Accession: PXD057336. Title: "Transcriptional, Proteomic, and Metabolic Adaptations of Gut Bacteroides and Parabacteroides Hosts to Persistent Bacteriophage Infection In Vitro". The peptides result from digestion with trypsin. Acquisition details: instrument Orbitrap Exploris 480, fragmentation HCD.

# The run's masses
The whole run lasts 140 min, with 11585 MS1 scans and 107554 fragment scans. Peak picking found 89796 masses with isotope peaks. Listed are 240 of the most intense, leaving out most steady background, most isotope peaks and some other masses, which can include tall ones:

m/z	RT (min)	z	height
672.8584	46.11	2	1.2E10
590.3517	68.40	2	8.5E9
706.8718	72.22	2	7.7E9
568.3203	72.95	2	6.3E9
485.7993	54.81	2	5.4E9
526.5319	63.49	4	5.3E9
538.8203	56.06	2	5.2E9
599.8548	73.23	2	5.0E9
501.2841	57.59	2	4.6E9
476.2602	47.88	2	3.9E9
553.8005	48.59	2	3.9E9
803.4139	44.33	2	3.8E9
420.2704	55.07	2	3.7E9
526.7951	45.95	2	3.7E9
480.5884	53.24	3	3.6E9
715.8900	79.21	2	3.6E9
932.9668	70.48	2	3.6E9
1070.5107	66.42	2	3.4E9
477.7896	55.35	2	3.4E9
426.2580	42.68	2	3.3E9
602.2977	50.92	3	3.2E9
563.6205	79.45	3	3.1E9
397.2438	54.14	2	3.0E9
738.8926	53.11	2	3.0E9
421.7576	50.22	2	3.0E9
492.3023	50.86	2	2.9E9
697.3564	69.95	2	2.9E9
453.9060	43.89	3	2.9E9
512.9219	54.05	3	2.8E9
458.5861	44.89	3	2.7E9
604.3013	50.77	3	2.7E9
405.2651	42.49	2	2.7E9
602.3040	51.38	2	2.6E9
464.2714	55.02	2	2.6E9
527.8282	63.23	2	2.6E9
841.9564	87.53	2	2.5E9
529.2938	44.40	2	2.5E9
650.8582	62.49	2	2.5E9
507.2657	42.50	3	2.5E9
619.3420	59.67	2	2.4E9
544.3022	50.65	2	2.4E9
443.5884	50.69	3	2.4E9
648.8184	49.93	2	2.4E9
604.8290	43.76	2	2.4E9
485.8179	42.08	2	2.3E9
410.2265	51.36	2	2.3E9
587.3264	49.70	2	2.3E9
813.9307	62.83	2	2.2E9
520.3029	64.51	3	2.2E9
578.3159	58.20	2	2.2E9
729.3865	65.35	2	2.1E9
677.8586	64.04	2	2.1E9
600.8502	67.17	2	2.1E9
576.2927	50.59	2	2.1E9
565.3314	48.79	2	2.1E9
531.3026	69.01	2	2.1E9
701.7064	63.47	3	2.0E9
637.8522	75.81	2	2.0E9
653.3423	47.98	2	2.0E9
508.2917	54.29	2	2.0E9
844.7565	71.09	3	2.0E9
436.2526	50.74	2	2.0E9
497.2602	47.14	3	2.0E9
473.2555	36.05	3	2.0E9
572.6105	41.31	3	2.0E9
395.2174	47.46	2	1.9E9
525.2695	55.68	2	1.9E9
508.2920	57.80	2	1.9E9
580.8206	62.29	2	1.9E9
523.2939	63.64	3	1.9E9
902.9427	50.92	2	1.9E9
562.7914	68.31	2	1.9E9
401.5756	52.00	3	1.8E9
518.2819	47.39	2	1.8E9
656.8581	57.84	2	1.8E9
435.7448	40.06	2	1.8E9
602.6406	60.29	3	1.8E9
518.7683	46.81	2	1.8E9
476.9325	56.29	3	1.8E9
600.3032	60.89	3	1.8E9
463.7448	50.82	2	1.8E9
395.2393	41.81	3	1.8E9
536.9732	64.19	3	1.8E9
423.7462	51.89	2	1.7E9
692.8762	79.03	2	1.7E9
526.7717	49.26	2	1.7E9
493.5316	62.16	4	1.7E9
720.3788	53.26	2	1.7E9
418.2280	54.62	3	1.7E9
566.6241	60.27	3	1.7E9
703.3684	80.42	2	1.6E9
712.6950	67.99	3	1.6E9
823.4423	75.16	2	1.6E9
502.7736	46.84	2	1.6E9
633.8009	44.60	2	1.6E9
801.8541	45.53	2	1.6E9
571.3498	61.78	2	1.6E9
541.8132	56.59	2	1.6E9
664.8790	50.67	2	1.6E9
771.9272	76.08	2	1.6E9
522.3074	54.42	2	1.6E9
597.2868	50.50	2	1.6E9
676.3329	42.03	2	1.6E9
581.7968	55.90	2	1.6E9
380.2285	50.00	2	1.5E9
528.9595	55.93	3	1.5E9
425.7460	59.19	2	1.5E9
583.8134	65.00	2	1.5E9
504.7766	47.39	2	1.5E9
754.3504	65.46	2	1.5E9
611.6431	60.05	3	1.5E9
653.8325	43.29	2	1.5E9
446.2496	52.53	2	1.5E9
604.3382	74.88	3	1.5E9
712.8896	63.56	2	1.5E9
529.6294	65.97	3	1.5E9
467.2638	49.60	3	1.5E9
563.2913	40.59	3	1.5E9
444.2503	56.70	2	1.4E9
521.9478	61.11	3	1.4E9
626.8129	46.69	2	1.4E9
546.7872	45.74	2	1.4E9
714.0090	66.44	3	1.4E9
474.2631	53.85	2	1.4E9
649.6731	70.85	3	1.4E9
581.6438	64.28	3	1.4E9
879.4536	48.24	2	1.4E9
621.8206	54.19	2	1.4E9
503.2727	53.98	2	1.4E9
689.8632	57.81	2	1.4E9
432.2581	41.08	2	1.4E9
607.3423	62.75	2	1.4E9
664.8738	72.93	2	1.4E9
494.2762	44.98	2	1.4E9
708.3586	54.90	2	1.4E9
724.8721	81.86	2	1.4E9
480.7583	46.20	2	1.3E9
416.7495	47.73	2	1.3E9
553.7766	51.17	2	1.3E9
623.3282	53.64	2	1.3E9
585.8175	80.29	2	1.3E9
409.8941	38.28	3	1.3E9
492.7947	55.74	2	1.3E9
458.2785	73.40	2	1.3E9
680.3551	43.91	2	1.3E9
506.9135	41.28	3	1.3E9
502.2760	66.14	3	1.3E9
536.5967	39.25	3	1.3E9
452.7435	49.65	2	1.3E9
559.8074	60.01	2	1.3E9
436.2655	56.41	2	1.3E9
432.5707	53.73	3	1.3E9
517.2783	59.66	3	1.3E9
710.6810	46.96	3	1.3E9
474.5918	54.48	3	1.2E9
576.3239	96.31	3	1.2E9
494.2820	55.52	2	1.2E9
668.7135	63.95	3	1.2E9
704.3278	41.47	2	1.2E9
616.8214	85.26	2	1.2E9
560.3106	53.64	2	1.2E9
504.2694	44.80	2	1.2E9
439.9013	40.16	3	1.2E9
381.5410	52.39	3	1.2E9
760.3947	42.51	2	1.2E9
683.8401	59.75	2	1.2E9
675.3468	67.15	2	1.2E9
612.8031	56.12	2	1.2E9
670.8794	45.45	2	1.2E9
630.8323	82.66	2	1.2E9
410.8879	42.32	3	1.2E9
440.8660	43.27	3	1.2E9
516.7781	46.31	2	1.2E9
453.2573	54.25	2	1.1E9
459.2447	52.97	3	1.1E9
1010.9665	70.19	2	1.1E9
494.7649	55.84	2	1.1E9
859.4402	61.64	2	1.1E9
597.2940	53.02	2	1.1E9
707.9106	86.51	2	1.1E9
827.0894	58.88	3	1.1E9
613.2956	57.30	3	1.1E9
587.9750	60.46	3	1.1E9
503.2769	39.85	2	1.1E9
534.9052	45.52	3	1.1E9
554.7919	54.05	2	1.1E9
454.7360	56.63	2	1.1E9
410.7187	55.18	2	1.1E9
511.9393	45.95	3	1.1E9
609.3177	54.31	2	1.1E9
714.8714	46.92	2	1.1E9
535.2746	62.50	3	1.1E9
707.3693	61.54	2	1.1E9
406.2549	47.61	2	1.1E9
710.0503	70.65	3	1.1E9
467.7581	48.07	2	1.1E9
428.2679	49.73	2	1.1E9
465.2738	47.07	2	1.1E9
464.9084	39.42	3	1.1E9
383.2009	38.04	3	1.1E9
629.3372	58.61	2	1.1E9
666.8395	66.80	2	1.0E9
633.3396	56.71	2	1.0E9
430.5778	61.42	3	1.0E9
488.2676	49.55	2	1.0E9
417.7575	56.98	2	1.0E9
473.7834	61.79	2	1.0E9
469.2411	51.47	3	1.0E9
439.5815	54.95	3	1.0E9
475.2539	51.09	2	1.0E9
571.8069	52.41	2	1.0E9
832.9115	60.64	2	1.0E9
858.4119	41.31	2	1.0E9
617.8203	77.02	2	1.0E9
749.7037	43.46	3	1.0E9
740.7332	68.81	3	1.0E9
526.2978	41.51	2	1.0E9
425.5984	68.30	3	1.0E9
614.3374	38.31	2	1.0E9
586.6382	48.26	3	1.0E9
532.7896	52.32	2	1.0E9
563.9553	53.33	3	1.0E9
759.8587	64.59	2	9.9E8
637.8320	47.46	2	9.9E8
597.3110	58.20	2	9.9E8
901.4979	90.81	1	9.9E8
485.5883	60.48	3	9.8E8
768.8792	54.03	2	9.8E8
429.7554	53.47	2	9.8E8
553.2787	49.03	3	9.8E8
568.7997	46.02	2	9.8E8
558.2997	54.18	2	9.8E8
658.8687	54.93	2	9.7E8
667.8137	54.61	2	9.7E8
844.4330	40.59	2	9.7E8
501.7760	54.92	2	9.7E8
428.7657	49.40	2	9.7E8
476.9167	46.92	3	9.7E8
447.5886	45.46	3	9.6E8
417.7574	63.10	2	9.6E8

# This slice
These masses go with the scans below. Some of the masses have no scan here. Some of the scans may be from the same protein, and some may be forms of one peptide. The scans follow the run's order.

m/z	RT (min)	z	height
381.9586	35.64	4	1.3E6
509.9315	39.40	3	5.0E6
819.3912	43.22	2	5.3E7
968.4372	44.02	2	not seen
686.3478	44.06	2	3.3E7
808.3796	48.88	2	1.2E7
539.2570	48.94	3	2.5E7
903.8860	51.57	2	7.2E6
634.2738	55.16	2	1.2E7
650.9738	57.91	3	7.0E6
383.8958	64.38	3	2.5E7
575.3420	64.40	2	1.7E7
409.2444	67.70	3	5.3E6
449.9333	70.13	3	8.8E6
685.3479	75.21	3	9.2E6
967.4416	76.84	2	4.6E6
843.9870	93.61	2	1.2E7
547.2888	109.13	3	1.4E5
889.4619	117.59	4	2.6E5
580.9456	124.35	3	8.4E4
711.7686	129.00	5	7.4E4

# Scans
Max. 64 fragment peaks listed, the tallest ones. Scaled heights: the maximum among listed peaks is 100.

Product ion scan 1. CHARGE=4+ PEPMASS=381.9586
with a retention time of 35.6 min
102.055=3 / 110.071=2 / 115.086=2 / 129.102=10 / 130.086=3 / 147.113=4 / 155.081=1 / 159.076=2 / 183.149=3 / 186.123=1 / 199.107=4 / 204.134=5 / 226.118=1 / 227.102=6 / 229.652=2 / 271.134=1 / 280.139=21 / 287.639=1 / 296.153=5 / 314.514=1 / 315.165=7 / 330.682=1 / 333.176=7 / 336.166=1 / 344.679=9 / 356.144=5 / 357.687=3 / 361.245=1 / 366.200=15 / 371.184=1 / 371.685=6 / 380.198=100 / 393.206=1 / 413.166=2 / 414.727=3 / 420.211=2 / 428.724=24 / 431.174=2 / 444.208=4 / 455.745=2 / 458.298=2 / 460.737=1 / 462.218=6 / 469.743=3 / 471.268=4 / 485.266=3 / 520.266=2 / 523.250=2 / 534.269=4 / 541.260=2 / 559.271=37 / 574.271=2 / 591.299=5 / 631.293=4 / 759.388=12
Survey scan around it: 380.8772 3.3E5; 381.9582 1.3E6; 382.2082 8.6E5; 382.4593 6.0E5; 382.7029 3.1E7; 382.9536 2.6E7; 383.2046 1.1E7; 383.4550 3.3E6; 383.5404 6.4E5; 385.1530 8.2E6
Proposed peptides: {"DAARPRPSSEPTLK": "strong, 90%"}
From: DUF4296 domain-containing protein (DWX27_04865, A0AAQ0LPK8, Bacteroides intestinalis)
Ions assigned: 147.113 -> y1, 361.245 -> y3, 458.298 -> y4, 229.652 -> y4 2+, 469.743 -> b9 2+, 534.269 -> b10 2+, 129.102 -> y1-H2O, 130.086 -> y1-NH3, 460.737 -> b9-H2O 2+, 574.271 -> b11-NH3 2+, 159.076 -> a2, 102.055 -> Imm-E
Likely co-fragmented peptide: KGPNHGPAPIPEEGK (4+), giving 186.123 -> b2, 204.134 -> y2, 333.176 -> y3, 462.218 -> y4, 559.271 -> y5, 591.299 -> b6, 759.388 -> b8

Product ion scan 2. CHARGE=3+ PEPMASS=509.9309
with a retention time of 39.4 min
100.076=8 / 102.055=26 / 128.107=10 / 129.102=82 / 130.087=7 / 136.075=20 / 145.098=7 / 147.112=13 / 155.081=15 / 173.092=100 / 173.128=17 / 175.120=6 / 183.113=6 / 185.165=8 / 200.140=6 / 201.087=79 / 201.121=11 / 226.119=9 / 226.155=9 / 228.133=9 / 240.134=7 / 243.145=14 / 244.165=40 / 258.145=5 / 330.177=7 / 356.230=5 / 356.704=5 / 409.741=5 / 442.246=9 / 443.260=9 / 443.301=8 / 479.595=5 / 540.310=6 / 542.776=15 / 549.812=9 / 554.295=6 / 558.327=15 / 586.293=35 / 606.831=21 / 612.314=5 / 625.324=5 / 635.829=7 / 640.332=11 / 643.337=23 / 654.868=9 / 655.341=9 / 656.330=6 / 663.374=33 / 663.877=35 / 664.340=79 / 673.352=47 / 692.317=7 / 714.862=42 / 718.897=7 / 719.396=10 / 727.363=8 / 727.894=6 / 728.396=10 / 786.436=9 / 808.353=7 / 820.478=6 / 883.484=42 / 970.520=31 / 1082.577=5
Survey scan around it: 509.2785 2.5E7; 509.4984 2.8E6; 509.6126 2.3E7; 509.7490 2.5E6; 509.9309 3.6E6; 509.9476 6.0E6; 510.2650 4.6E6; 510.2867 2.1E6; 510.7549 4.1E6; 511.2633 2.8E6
Proposed peptides: {"VTGVSPEQVDNARR": "strong, 90%"}
From: 4Fe-4S dicluster domain-containing protein (DWZ95_22105, A0A415MWE9, Bacteroides intestinalis)
Ions assigned: 175.120 -> y1, 542.776 -> y9 2+, 586.293 -> y10 2+, 635.829 -> y11 2+, 664.340 -> y12 2+, 714.862 -> y13 2+, 201.121 -> b2, 258.145 -> b3, 655.341 -> y12-H2O 2+, 183.113 -> b2-H2O, 240.134 -> b3-H2O, 173.128 -> a2, 102.055 -> Imm-E
Likely co-fragmented peptide: AELNKSPLDDAKPK (3+), giving 147.112 -> y1, 201.087 -> b2, 244.165 -> y2, 558.327 -> y5, 643.337 -> b6, 673.352 -> y6, 786.436 -> y7, 883.484 -> y8, 970.520 -> y9

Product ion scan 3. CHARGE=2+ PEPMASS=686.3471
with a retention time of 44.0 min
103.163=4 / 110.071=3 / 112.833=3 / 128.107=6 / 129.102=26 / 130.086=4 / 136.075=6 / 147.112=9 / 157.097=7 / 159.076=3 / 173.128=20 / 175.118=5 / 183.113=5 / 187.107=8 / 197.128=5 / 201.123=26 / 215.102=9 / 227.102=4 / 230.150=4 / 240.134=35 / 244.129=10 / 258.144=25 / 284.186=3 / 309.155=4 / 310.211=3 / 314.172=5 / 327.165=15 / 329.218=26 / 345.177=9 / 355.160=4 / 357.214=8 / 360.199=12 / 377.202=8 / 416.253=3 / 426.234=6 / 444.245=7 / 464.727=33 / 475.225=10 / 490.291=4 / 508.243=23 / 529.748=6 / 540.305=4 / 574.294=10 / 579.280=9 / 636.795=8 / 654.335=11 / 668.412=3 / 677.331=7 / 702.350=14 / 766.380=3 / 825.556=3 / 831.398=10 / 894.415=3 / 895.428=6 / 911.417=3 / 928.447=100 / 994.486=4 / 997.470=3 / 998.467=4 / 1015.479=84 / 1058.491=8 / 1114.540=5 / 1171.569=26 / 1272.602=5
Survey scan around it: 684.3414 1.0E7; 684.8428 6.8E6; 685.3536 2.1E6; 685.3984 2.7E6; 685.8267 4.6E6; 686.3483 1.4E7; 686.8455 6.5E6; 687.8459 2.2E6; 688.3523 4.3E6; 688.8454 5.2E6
Relative to scan 2, this peptide measures about 156.09 Da lighter. Recurring here: that scan's b2, b3 and y1. Shifted by that mass, divided by the ion's charge: scan 2's y9 2+ to 464.727 (y8 2+ here), y10 2+ to 508.243 (y9 2+ here).
Proposed peptides: {"VTGVSPEQVDNAR": "very strong, 99%"}
From: 4Fe-4S dicluster domain-containing protein (DWZ95_22105, A0A415MWE9, Bacteroides intestinalis)
Ions assigned: 175.118 -> y1, 360.199 -> y3, 475.225 -> y4, 574.294 -> y5, 702.350 -> y6, 831.398 -> y7, 928.447 -> y8, 464.727 -> y8 2+, 1015.479 -> y9, 508.243 -> y9 2+, 1114.540 -> y10, 1171.569 -> y11, 201.123 -> b2, 258.144 -> b3, 357.214 -> b4, 444.245 -> b5, 911.417 -> y8-NH3, 997.470 -> y9-H2O, 183.113 -> b2-H2O, 240.134 -> b3-H2O, 426.234 -> b5-H2O, 994.486 -> b10-H2O, 173.128 -> a2, 230.150 -> a3, 329.218 -> a4, 129.102 -> internal GV-CO, 157.097 -> internal GV, 159.076 -> internal TG, 187.107 -> internal VS, 215.102 -> internal VD, 227.102 -> internal PE, 244.129 -> internal GVS, 345.177 -> internal TGVS, 355.160 -> internal PEQ, 998.467 -> y9-H2O M+1

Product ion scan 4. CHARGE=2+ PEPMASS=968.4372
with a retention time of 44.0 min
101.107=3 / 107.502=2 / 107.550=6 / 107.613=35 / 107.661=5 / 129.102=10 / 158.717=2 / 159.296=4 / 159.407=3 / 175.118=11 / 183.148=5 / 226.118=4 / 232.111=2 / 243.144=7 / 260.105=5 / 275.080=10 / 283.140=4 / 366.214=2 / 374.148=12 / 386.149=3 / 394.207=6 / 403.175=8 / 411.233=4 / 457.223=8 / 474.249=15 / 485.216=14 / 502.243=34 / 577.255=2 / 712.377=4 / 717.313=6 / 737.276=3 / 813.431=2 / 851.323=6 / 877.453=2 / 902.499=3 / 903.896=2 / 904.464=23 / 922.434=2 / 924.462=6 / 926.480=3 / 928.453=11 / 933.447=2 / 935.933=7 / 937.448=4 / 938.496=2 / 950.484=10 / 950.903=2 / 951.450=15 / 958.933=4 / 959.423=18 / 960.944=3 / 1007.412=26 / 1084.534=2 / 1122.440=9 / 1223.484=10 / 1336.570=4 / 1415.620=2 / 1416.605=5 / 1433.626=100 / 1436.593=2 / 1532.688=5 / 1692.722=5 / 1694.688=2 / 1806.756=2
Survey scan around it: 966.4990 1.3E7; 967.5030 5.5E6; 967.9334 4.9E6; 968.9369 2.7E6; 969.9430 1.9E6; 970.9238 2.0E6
Proposed peptides: {"KNC(cam)VPLTDGVNC(cam)GNC(cam)AR selected as M+1": "very strong, 99%"}
From: 4Fe-4S dicluster domain-containing protein (DWZ95_22105, A0A415MWE9, Bacteroides intestinalis)
Ions assigned: 175.118 -> y1, 577.255 -> y5, 737.276 -> y6, 851.323 -> y7, 1007.412 -> y9, 1122.440 -> y10, 1223.484 -> y11, 1336.570 -> y12, 1433.626 -> y13, 717.313 -> y13 2+, 1532.688 -> y14, 1692.722 -> y15, 1806.756 -> y16, 243.144 -> b2, 403.175 -> b3, 502.243 -> b4, 712.377 -> b6, 813.431 -> b7, 928.453 -> b8, 1084.534 -> b10, 1416.605 -> y13-NH3, 226.118 -> b2-NH3, 386.149 -> b3-NH3, 485.216 -> b4-NH3, 101.107 -> a1, 474.249 -> a4, 958.933 -> p-H2O 2+, 959.423 -> p-NH3 2+, 232.111 -> internal C(cam)V-CO, 260.105 -> internal C(cam)V, 275.080 -> internal NC(cam), 374.148 -> internal NC(cam)V

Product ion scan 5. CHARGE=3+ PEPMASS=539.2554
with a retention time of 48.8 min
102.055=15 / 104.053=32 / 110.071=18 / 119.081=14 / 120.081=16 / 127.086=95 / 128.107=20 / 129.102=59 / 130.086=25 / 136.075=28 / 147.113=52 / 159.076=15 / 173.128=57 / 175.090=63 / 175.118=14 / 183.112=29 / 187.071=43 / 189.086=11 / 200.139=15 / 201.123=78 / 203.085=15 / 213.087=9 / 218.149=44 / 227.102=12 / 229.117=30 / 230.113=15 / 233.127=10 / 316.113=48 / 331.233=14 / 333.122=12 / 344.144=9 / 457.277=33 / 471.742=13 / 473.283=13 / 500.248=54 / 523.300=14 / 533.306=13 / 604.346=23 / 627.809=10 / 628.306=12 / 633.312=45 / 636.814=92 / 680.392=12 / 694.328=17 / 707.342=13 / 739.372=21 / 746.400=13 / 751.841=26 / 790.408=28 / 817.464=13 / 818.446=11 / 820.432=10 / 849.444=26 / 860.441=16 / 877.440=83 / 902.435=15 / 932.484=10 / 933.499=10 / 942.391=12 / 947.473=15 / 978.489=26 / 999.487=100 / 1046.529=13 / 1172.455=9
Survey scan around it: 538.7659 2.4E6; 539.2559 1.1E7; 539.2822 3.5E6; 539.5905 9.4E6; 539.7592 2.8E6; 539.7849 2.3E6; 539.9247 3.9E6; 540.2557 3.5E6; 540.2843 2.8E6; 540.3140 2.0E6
Proposed peptides: {"AMGEEVPYTDGYKR": "strong, 90%"}
From: DUF4296 domain-containing protein (DWX27_04865, A0AAQ0LPK8, Bacteroides intestinalis)
Ions assigned: 175.118 -> y1, 523.300 -> y4, 739.372 -> y6, 902.435 -> y7, 999.487 -> y8, 500.248 -> y8 2+, 707.342 -> y12 2+, 203.085 -> b2, 175.090 -> a2, 316.113 -> internal GEE, 102.055 -> Imm-E, 104.053 -> Imm-M, 136.075 -> Imm-Y
Likely co-fragmented peptide: VTSGEFPNVK (2+), giving 147.113 -> y1, 201.123 -> b2, 457.277 -> y4, 604.346 -> y5, 790.408 -> y7, 877.440 -> y8, 978.489 -> y9

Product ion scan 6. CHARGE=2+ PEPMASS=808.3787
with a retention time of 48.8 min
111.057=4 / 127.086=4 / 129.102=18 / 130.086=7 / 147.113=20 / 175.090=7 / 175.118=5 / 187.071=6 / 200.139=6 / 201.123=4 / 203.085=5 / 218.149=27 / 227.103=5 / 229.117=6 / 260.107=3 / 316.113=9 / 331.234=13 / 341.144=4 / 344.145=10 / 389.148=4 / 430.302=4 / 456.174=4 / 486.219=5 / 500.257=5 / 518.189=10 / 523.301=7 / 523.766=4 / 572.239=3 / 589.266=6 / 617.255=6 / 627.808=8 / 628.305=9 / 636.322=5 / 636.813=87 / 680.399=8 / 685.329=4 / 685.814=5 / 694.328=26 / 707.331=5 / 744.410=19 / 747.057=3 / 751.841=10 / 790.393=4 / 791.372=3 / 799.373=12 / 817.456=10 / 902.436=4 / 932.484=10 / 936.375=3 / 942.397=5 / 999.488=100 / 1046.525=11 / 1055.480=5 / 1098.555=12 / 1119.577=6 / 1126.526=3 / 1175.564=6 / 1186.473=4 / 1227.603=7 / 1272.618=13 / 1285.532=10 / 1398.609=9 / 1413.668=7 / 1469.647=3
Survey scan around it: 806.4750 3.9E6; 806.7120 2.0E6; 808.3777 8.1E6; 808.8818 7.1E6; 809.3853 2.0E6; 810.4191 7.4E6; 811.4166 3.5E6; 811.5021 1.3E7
Same neutral mass as scan 5, in a different charge state and at about the same time. Shared peaks include scan 5's b2, y1, y4, y7, y8, y8 2+ and y12 2+.
Proposed peptides: {"AMGEEVPYTDGYKR": "strong, 90%"}
From: DUF4296 domain-containing protein (DWX27_04865, A0AAQ0LPK8, Bacteroides intestinalis)
Ions assigned: 175.118 -> y1, 523.301 -> y4, 902.436 -> y7, 999.488 -> y8, 500.257 -> y8 2+, 1098.555 -> y9, 1227.603 -> y10, 1413.668 -> y12, 707.331 -> y12 2+, 203.085 -> b2, 260.107 -> b3, 389.148 -> b4, 518.189 -> b5, 617.255 -> b6, 175.090 -> a2, 589.266 -> a6, 799.373 -> p-H2O 2+, 316.113 -> internal GEE

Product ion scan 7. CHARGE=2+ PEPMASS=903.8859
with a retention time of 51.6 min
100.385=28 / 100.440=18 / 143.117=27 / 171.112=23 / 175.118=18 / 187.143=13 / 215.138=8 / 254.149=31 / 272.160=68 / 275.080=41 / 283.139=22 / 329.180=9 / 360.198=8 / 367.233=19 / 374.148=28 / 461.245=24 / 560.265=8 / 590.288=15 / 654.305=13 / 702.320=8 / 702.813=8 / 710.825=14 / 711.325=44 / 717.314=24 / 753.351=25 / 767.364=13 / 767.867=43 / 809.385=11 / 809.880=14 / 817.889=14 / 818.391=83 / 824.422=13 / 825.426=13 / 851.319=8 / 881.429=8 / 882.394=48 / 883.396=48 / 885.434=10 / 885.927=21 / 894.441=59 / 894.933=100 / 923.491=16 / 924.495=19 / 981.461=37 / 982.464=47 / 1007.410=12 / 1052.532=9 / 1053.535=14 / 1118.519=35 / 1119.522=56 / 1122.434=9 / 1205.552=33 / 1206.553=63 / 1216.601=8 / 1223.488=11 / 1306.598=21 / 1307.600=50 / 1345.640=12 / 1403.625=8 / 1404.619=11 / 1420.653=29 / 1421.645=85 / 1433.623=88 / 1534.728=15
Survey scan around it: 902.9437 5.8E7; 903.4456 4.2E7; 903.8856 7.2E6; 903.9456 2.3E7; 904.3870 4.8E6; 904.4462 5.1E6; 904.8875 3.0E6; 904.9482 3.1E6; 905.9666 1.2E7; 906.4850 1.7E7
Proposed peptides: {"NC(cam)VPLTDGVNC(cam)GNC(cam)AR": "strong, 90%"}
From: 4Fe-4S dicluster domain-containing protein (DWZ95_22105, A0A415MWE9, Bacteroides intestinalis)
Ions assigned: 175.118 -> y1, 851.319 -> y7, 1007.410 -> y9, 1122.434 -> y10, 1223.488 -> y11, 1433.623 -> y13, 717.314 -> y13 2+, 275.080 -> b2, 374.148 -> b3
Likely co-fragmented peptide: GITINTSHVEYETANR (2+), giving 171.112 -> b2, 272.160 -> b3, 360.198 -> y3, 461.245 -> y4, 590.288 -> y5, 753.351 -> y6, 824.422 -> b8, 882.394 -> y7, 923.491 -> b9, 981.461 -> y8, 1052.532 -> b10, 1118.519 -> y9, 1205.552 -> y10, 1306.598 -> y11

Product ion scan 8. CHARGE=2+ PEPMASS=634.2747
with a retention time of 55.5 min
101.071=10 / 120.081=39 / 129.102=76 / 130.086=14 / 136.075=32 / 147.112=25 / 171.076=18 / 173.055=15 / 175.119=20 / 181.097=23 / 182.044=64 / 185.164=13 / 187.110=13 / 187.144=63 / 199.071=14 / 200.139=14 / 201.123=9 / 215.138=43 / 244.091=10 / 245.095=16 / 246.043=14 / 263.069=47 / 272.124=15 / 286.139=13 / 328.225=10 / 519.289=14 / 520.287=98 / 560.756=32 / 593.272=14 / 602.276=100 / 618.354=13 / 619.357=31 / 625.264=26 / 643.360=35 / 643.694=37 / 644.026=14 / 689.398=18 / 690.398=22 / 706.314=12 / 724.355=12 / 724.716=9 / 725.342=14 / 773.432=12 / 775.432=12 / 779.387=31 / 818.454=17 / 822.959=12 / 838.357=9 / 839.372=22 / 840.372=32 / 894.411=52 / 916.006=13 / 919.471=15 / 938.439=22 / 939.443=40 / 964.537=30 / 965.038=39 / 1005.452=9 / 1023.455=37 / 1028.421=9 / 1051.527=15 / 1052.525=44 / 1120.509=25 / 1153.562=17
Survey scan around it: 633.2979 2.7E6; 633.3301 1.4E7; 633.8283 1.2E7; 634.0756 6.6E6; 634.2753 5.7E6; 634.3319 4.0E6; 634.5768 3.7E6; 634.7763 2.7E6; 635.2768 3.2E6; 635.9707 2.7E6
Proposed peptides: no confident match

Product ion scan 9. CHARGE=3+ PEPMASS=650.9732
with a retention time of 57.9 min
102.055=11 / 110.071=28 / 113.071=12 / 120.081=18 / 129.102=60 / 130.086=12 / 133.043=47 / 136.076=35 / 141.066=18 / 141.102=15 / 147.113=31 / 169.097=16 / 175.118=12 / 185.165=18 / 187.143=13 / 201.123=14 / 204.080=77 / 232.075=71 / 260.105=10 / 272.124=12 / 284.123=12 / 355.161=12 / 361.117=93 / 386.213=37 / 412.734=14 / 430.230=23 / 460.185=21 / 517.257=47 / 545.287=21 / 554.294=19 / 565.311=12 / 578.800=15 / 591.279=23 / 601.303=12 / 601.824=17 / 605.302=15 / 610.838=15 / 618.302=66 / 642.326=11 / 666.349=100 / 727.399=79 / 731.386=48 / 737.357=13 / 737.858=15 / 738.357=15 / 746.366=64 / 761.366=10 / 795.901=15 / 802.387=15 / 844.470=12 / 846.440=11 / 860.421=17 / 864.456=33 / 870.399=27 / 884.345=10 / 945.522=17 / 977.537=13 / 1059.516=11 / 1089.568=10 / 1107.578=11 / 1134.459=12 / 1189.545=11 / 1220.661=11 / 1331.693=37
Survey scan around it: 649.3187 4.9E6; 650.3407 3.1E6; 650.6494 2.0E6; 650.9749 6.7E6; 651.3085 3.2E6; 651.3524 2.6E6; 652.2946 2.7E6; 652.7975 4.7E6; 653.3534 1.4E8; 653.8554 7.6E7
Proposed peptides: {"C(cam)AEVC(cam)PADAIHPISPADK": "very strong, 99%"}
From: 4Fe-4S dicluster domain-containing protein (DWZ95_22105, A0A415MWE9, Bacteroides intestinalis)
Ions assigned: 147.113 -> y1, 430.230 -> y4, 517.257 -> y5, 727.399 -> y7, 864.456 -> y8, 977.537 -> y9, 1331.693 -> y13, 666.349 -> y13 2+, 746.366 -> y14 2+, 795.901 -> y15 2+, 860.421 -> y16 2+, 232.075 -> b2, 361.117 -> b3, 460.185 -> b4, 129.102 -> y1-H2O, 130.086 -> y1-NH3, 846.440 -> y8-H2O, 737.357 -> y14-H2O 2+, 737.858 -> y14-NH3 2+, 133.043 -> a1, 204.080 -> a2, 141.102 -> internal PA-CO, 169.097 -> internal PA, 201.123 -> internal IS, 260.105 -> internal VC(cam), 284.123 -> internal PAD, 355.161 -> internal PADA, 605.302 -> internal PADAIH, 102.055 -> Imm-E, 110.071 -> Imm-H, 738.357 -> y14-NH3 2+ M+1
Likely co-fragmented peptide: LKDAHPGSTVTILTMGPGR (3+), giving 175.118 -> y1, 386.213 -> y4, 565.311 -> b5, 618.302 -> y6, 731.386 -> y7, 844.470 -> y8, 945.522 -> y9, 1107.578 -> b11, 1220.661 -> b12

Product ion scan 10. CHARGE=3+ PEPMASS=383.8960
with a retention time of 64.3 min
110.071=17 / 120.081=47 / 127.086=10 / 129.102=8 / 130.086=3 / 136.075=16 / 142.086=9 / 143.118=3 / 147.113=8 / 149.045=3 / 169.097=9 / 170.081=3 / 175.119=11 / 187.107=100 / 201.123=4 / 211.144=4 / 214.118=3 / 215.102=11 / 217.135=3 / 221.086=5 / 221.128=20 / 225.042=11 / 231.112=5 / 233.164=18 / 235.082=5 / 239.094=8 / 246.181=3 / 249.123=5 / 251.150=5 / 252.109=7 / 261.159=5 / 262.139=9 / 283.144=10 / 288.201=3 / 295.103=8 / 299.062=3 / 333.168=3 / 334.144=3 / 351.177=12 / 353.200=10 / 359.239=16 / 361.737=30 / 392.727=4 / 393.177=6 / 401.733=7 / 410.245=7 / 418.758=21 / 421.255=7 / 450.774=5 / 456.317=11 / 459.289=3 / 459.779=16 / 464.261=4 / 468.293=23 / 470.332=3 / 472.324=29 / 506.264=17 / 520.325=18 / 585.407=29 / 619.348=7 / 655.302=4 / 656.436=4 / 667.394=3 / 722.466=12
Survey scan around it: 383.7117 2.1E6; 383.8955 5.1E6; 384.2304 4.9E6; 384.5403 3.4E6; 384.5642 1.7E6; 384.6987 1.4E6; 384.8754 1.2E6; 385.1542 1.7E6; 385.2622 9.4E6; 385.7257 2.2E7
Proposed peptides: {"DVVNHLIAIR": "very strong, 99%"}
From: DUF4296 domain-containing protein (DWX27_04865, A0AAQ0LPK8, Bacteroides intestinalis)
Ions assigned: 175.119 -> y1, 288.201 -> y2, 359.239 -> y3, 472.324 -> y4, 585.407 -> y5, 722.466 -> y6, 361.737 -> y6 2+, 418.758 -> y7 2+, 468.293 -> y8 2+, 215.102 -> b2, 410.245 -> y7-NH3 2+, 459.779 -> y8-NH3 2+, 187.107 -> a2, 214.118 -> internal VN, 251.150 -> internal HL, 252.109 -> internal NH, 351.177 -> internal VNH, 464.261 -> internal VNHL, 110.071 -> Imm-H

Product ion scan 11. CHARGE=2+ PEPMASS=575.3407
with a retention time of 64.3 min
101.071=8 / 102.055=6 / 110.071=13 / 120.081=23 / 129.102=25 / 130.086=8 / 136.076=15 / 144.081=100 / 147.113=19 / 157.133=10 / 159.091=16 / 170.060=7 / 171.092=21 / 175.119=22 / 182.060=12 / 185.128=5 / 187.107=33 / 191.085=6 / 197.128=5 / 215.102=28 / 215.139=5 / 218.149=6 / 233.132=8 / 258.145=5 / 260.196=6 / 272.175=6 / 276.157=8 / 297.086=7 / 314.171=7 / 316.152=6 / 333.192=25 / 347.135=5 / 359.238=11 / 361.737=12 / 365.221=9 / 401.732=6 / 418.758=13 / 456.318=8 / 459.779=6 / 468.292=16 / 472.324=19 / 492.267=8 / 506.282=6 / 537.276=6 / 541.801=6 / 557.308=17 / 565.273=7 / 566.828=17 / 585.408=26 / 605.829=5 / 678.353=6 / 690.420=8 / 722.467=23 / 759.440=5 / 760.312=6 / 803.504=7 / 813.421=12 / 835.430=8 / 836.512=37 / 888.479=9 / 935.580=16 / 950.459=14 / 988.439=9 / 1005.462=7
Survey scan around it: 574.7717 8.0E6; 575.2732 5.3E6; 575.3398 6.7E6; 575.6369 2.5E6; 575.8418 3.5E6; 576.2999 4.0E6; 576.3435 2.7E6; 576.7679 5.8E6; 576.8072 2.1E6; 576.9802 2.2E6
Same neutral mass as scan 10, in a different charge state and at about the same time. Recurring here: scan 10's y1, y3, y4, y5, y6, y6 2+, y7 2+ and y8 2+.
Proposed peptides: {"DVVNHLIAIR": "very strong, 99%"}
From: DUF4296 domain-containing protein (DWX27_04865, A0AAQ0LPK8, Bacteroides intestinalis)
Ions assigned: 175.119 -> y1, 359.238 -> y3, 472.324 -> y4, 585.408 -> y5, 722.467 -> y6, 361.737 -> y6 2+, 836.512 -> y7, 418.758 -> y7 2+, 935.580 -> y8, 468.292 -> y8 2+, 215.102 -> b2, 314.171 -> b3, 565.273 -> b5, 678.353 -> b6, 459.779 -> y8-NH3 2+, 187.107 -> a2, 537.276 -> a5, 566.828 -> p-NH3 2+, 110.071 -> Imm-H
Likely co-fragmented peptide: M(ox)AQIAYPVIK (2+), giving 147.113 -> y1, 260.196 -> y2, 347.135 -> b3, 456.318 -> y4, 690.420 -> y6, 803.504 -> y7

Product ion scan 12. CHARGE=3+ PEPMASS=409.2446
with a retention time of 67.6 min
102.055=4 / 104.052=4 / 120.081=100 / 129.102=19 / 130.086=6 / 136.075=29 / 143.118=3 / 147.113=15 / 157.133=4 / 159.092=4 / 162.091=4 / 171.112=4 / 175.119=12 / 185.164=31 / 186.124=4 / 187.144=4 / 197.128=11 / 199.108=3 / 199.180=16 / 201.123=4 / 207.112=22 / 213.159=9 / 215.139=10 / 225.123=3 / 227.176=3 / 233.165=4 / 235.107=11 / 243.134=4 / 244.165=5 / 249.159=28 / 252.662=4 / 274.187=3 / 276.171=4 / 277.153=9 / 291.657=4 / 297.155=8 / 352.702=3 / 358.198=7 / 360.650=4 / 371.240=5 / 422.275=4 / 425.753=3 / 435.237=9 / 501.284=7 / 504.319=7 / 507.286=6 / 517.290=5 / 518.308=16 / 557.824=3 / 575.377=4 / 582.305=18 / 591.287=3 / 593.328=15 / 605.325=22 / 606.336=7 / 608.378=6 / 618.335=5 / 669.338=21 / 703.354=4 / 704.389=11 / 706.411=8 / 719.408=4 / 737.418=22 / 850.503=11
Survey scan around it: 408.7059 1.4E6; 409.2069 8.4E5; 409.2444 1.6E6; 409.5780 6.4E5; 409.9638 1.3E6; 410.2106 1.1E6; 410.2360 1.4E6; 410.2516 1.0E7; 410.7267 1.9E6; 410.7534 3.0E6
Proposed peptides: {"VLYIESVFKK": "very strong, 99%"}
From: DUF4296 domain-containing protein (DWX27_04865, A0AAQ0LPK8, Bacteroides intestinalis)
Ions assigned: 147.113 -> y1, 422.275 -> y3, 608.378 -> y5, 737.418 -> y6, 850.503 -> y7, 425.753 -> y7 2+, 507.286 -> y8 2+, 213.159 -> b2, 129.102 -> y1-H2O, 130.086 -> y1-NH3, 504.319 -> y4-NH3, 252.662 -> y4-NH3 2+, 719.408 -> y6-H2O, 185.164 -> a2, 102.055 -> Imm-E, 120.081 -> Imm-F, 136.075 -> Imm-Y

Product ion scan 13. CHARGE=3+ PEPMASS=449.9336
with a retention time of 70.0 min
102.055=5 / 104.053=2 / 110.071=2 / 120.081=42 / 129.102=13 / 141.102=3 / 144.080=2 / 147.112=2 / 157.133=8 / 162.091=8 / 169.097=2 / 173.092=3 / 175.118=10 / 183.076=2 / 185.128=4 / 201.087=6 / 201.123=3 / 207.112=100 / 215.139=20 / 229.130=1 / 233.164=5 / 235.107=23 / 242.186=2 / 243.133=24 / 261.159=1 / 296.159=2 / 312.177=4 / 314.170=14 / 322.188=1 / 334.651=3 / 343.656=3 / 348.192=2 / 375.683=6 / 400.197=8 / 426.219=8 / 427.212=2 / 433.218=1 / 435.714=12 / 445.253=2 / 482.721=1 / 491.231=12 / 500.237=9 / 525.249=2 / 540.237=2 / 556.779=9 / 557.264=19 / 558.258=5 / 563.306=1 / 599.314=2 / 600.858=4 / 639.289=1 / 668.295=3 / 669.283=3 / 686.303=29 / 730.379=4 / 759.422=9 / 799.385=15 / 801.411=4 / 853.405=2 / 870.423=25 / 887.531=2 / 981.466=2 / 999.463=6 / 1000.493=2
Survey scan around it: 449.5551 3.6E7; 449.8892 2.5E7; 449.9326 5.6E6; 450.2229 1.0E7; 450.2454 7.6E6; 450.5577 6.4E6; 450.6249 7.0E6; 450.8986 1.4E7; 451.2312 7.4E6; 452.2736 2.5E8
Proposed peptides: {"FSLLKPVIDTSK": "very strong, 99%"}
From: 4Fe-4S dicluster domain-containing protein (DWZ95_22105, A0A415MWE9, Bacteroides intestinalis)
Ions assigned: 147.112 -> y1, 563.306 -> y5, 759.422 -> y7, 887.531 -> y8, 600.858 -> y11 2+, 235.107 -> b2, 348.192 -> b3, 129.102 -> y1-H2O, 207.112 -> a2, 120.081 -> Imm-F
Likely co-fragmented peptide: SFLEALEMNHR (3+), giving 175.118 -> y1, 312.177 -> y2, 426.219 -> y3, 557.264 -> y4, 686.303 -> y5, 799.385 -> y6, 870.423 -> y7, 999.463 -> y8

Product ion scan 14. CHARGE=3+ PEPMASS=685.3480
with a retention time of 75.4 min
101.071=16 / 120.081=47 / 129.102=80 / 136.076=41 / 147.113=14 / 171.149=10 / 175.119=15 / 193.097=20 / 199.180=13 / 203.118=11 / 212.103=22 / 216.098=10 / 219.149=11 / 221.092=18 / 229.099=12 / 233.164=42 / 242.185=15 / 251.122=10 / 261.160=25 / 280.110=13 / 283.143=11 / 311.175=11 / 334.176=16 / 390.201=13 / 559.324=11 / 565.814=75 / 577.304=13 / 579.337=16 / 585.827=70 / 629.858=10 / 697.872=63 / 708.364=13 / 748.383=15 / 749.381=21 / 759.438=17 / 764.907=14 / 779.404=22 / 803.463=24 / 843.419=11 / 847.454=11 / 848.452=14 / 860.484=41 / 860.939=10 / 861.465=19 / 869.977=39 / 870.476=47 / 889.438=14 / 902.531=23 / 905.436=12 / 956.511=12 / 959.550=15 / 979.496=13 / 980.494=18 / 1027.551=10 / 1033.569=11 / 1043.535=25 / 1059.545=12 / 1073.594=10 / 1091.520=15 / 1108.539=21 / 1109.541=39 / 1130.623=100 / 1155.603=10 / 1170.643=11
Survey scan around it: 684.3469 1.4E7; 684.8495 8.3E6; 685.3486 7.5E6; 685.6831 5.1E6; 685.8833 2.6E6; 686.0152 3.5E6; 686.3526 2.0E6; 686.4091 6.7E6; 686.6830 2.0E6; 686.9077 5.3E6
Proposed peptides: {"GYIYYPAAQATHTLLTDR": "strong, 90%"}
From: DUF4296 domain-containing protein (DWX27_04865, A0AAQ0LPK8, Bacteroides intestinalis)
Ions assigned: 175.119 -> y1, 956.511 -> y8, 1027.551 -> y9, 1155.603 -> y10, 697.872 -> y13 2+, 779.404 -> y14 2+, 860.939 -> y15 2+, 221.092 -> b2, 334.176 -> b3, 193.097 -> a2, 101.071 -> Imm-Q, 136.076 -> Imm-Y
Likely co-fragmented peptide: LSPNVTSIAEIAR (2+), giving 759.438 -> y7, 860.484 -> y8, 959.550 -> y9, 1073.594 -> y10, 1170.643 -> y11

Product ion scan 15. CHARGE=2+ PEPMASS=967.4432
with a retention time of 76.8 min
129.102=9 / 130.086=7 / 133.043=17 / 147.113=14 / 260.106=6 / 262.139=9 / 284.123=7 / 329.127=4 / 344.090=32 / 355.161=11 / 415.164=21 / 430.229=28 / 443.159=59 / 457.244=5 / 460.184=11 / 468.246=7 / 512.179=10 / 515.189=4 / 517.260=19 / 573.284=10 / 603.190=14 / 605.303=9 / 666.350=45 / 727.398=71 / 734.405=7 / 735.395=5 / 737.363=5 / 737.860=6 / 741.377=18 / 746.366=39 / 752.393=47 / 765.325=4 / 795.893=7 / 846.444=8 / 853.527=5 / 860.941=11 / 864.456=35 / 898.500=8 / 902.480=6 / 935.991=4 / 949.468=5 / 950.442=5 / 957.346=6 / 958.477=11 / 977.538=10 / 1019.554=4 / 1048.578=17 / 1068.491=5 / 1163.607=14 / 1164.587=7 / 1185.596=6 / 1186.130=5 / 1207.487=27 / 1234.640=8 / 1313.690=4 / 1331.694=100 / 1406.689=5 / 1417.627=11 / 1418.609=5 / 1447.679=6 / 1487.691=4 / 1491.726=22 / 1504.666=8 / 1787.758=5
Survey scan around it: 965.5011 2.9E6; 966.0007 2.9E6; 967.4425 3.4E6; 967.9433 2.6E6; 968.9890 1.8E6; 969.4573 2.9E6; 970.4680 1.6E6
Compared with scan 9, this peptide measures about 17.03 Da lighter. The peaks in common include scan 9's y5, y7, y8, y9, y13, y13 2+, y14 2+ and y15 2+. Shifted by that mass: scan 9's b3 to 344.090, b4 to 443.159.
Proposed peptides: {"C(pyrocam)AEVC(cam)PADAIHPISPADK": "moderate, 70%"}
From: 4Fe-4S dicluster domain-containing protein (DWZ95_22105, A0A415MWE9, Bacteroides intestinalis), if the peptide is right
Ions assigned: 147.113 -> y1, 262.139 -> y2, 430.229 -> y4, 517.260 -> y5, 727.398 -> y7, 864.456 -> y8, 977.538 -> y9, 1048.578 -> y10, 1163.607 -> y11, 1234.640 -> y12, 1331.694 -> y13, 666.350 -> y13 2+, 1491.726 -> y14, 746.366 -> y14 2+, 795.893 -> y15 2+, 344.090 -> b3, 443.159 -> b4, 603.190 -> b5, 957.346 -> b9, 1207.487 -> b11, 1417.627 -> b13, 1504.666 -> b14, 1787.758 -> b17, 129.102 -> y1-H2O, 130.086 -> y1-NH3, 846.444 -> y8-H2O, 1313.690 -> y13-H2O, 737.363 -> y14-H2O 2+, 737.860 -> y14-NH3 2+, 415.164 -> a4, 260.106 -> internal VC(cam), 284.123 -> internal PAD, 329.127 -> internal C(cam)PA, 355.161 -> internal PADA, 460.184 -> internal AEVC(cam), 468.246 -> internal PADAI, 605.303 -> internal PADAIH, 133.043 -> Imm-C(cam)

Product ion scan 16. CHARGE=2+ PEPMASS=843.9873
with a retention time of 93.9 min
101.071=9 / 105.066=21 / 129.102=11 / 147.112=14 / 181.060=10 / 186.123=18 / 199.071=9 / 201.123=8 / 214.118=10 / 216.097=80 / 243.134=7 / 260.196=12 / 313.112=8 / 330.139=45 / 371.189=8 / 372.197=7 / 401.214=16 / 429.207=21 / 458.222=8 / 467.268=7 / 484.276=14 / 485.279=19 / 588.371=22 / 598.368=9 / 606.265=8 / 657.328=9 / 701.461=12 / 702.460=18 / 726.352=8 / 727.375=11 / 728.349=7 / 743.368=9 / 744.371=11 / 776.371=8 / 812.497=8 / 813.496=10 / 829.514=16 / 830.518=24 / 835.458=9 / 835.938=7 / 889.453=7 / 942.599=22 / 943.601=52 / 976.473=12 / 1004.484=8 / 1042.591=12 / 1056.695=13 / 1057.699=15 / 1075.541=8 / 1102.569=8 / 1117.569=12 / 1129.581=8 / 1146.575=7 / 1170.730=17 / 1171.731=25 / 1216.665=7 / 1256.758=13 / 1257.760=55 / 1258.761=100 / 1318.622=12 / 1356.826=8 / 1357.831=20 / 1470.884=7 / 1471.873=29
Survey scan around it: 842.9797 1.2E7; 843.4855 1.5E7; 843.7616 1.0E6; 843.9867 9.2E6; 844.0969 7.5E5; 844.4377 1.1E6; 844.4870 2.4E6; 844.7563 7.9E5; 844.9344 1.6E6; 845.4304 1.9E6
Proposed peptides: no confident match

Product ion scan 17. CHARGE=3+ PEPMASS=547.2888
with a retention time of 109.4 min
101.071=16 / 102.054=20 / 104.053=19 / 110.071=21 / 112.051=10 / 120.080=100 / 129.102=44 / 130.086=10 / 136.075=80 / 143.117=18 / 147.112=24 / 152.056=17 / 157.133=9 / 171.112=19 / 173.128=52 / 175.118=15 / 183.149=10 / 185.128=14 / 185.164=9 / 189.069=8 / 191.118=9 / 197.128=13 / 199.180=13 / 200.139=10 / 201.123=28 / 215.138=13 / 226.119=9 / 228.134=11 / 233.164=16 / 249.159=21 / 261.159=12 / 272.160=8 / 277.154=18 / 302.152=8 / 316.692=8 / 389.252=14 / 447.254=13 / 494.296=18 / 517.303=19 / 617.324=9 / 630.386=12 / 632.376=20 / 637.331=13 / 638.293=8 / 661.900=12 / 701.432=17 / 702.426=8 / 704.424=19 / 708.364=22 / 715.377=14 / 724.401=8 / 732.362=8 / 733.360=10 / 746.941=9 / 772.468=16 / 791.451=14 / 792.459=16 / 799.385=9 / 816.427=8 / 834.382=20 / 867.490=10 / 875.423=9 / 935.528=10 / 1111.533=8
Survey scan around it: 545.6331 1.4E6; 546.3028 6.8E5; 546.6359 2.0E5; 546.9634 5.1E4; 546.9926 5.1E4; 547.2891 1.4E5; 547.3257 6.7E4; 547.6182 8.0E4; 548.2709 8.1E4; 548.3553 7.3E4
Proposed peptides: no confident match

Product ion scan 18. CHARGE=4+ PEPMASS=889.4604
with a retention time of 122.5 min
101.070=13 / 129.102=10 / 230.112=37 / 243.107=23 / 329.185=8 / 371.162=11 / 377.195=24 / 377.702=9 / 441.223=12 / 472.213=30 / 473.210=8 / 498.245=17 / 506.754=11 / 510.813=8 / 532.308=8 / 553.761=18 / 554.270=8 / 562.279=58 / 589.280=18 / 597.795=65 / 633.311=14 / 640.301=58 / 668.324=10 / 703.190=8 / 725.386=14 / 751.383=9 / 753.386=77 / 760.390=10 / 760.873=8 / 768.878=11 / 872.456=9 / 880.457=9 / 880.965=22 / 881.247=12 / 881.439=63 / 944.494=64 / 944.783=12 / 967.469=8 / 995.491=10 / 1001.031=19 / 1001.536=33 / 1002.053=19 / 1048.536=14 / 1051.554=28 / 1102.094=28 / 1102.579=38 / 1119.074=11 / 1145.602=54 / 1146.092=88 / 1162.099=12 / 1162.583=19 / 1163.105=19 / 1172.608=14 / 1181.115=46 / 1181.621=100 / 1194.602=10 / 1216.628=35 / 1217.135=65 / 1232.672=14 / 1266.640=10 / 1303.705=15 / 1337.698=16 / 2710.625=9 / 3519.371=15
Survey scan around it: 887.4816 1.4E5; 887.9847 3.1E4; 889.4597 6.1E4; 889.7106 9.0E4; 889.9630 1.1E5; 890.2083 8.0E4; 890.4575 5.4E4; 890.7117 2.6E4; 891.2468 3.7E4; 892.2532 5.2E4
Proposed peptides: no peptide assigned

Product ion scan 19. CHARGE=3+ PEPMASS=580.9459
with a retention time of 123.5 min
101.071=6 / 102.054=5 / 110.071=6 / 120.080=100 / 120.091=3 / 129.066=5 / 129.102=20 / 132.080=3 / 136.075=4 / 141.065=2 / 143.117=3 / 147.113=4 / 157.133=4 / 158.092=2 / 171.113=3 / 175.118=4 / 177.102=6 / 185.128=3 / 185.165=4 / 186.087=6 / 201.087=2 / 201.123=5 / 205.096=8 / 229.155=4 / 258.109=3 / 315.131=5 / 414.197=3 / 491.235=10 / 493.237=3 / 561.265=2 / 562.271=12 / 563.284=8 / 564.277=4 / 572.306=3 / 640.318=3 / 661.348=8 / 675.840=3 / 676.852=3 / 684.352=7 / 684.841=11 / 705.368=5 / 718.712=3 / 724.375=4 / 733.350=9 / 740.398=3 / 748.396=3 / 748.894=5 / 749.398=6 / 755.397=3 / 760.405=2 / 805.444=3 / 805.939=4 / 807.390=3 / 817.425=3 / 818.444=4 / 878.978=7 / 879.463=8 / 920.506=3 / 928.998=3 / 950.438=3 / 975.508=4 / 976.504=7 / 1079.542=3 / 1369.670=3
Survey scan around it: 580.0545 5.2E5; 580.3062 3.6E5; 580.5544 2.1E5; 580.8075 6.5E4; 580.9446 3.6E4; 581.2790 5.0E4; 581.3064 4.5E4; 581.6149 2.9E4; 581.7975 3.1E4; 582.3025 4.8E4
Proposed peptides: no confident match

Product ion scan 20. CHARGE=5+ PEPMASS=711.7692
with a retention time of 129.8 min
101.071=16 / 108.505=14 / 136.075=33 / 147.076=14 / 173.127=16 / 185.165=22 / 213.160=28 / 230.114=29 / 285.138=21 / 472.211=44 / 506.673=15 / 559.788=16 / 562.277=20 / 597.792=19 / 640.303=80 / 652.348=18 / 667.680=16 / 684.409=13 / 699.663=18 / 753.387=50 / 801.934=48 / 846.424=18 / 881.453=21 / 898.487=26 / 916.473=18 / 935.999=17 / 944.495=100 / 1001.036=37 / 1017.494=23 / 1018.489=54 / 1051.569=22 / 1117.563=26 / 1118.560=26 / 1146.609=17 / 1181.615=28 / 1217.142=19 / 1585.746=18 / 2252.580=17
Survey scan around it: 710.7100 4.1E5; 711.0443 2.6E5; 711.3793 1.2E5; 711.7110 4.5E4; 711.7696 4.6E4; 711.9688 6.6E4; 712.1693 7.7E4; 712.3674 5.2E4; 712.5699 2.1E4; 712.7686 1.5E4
Proposed peptides: not identified

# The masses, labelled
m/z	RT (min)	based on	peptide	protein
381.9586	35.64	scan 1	DAARPRPSSEPTLK	DUF4296 domain-containing protein (A0AAQ0LPK8)
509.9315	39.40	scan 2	VTGVSPEQVDNARR	4Fe-4S dicluster domain-containing protein (A0A415MWE9)
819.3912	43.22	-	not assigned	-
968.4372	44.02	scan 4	KNC(cam)VPLTDGVNC(cam)GNC(cam)AR selected as M+1	4Fe-4S dicluster domain-containing protein (A0A415MWE9)
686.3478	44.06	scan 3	VTGVSPEQVDNAR	4Fe-4S dicluster domain-containing protein (A0A415MWE9)
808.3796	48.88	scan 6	AMGEEVPYTDGYKR	DUF4296 domain-containing protein (A0AAQ0LPK8)
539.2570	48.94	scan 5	AMGEEVPYTDGYKR	DUF4296 domain-containing protein (A0AAQ0LPK8)
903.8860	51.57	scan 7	NC(cam)VPLTDGVNC(cam)GNC(cam)AR	4Fe-4S dicluster domain-containing protein (A0A415MWE9)
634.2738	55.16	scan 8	not assigned	-
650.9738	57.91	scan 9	C(cam)AEVC(cam)PADAIHPISPADK	4Fe-4S dicluster domain-containing protein (A0A415MWE9)
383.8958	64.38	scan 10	DVVNHLIAIR	DUF4296 domain-containing protein (A0AAQ0LPK8)
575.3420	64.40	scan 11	DVVNHLIAIR	DUF4296 domain-containing protein (A0AAQ0LPK8)
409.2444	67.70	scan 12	VLYIESVFKK	DUF4296 domain-containing protein (A0AAQ0LPK8)
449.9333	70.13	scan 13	FSLLKPVIDTSK	4Fe-4S dicluster domain-containing protein (A0A415MWE9)
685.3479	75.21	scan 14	GYIYYPAAQATHTLLTDR	DUF4296 domain-containing protein (A0AAQ0LPK8)
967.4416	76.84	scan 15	C(pyrocam)AEVC(cam)PADAIHPISPADK (uncertain)	4Fe-4S dicluster domain-containing protein (A0A415MWE9), if the peptide is right
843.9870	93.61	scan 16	not assigned	-
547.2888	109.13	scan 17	not assigned	-
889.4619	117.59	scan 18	not assigned	-
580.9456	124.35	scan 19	not assigned	-
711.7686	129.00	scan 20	not assigned	-

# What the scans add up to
- Scans 1, 5, 6, 10, 11, 12 and 14: 5 peptides of DUF4296 domain-containing protein (DWX27_04865, A0AAQ0LPK8, Bacteroides intestinalis). These scans cover residues 48-71, 109-118, 228-245 and 300-313 of its 328 residues.
- Scans 2, 3, 4, 7, 9 and 13: 6 peptides of 4Fe-4S dicluster domain-containing protein (DWZ95_22105, A0A415MWE9, Bacteroides intestinalis). These scans cover residues 212-223, 284-297, 396-413 and 426-442 of its 501 residues. Scan 15 may belong here too.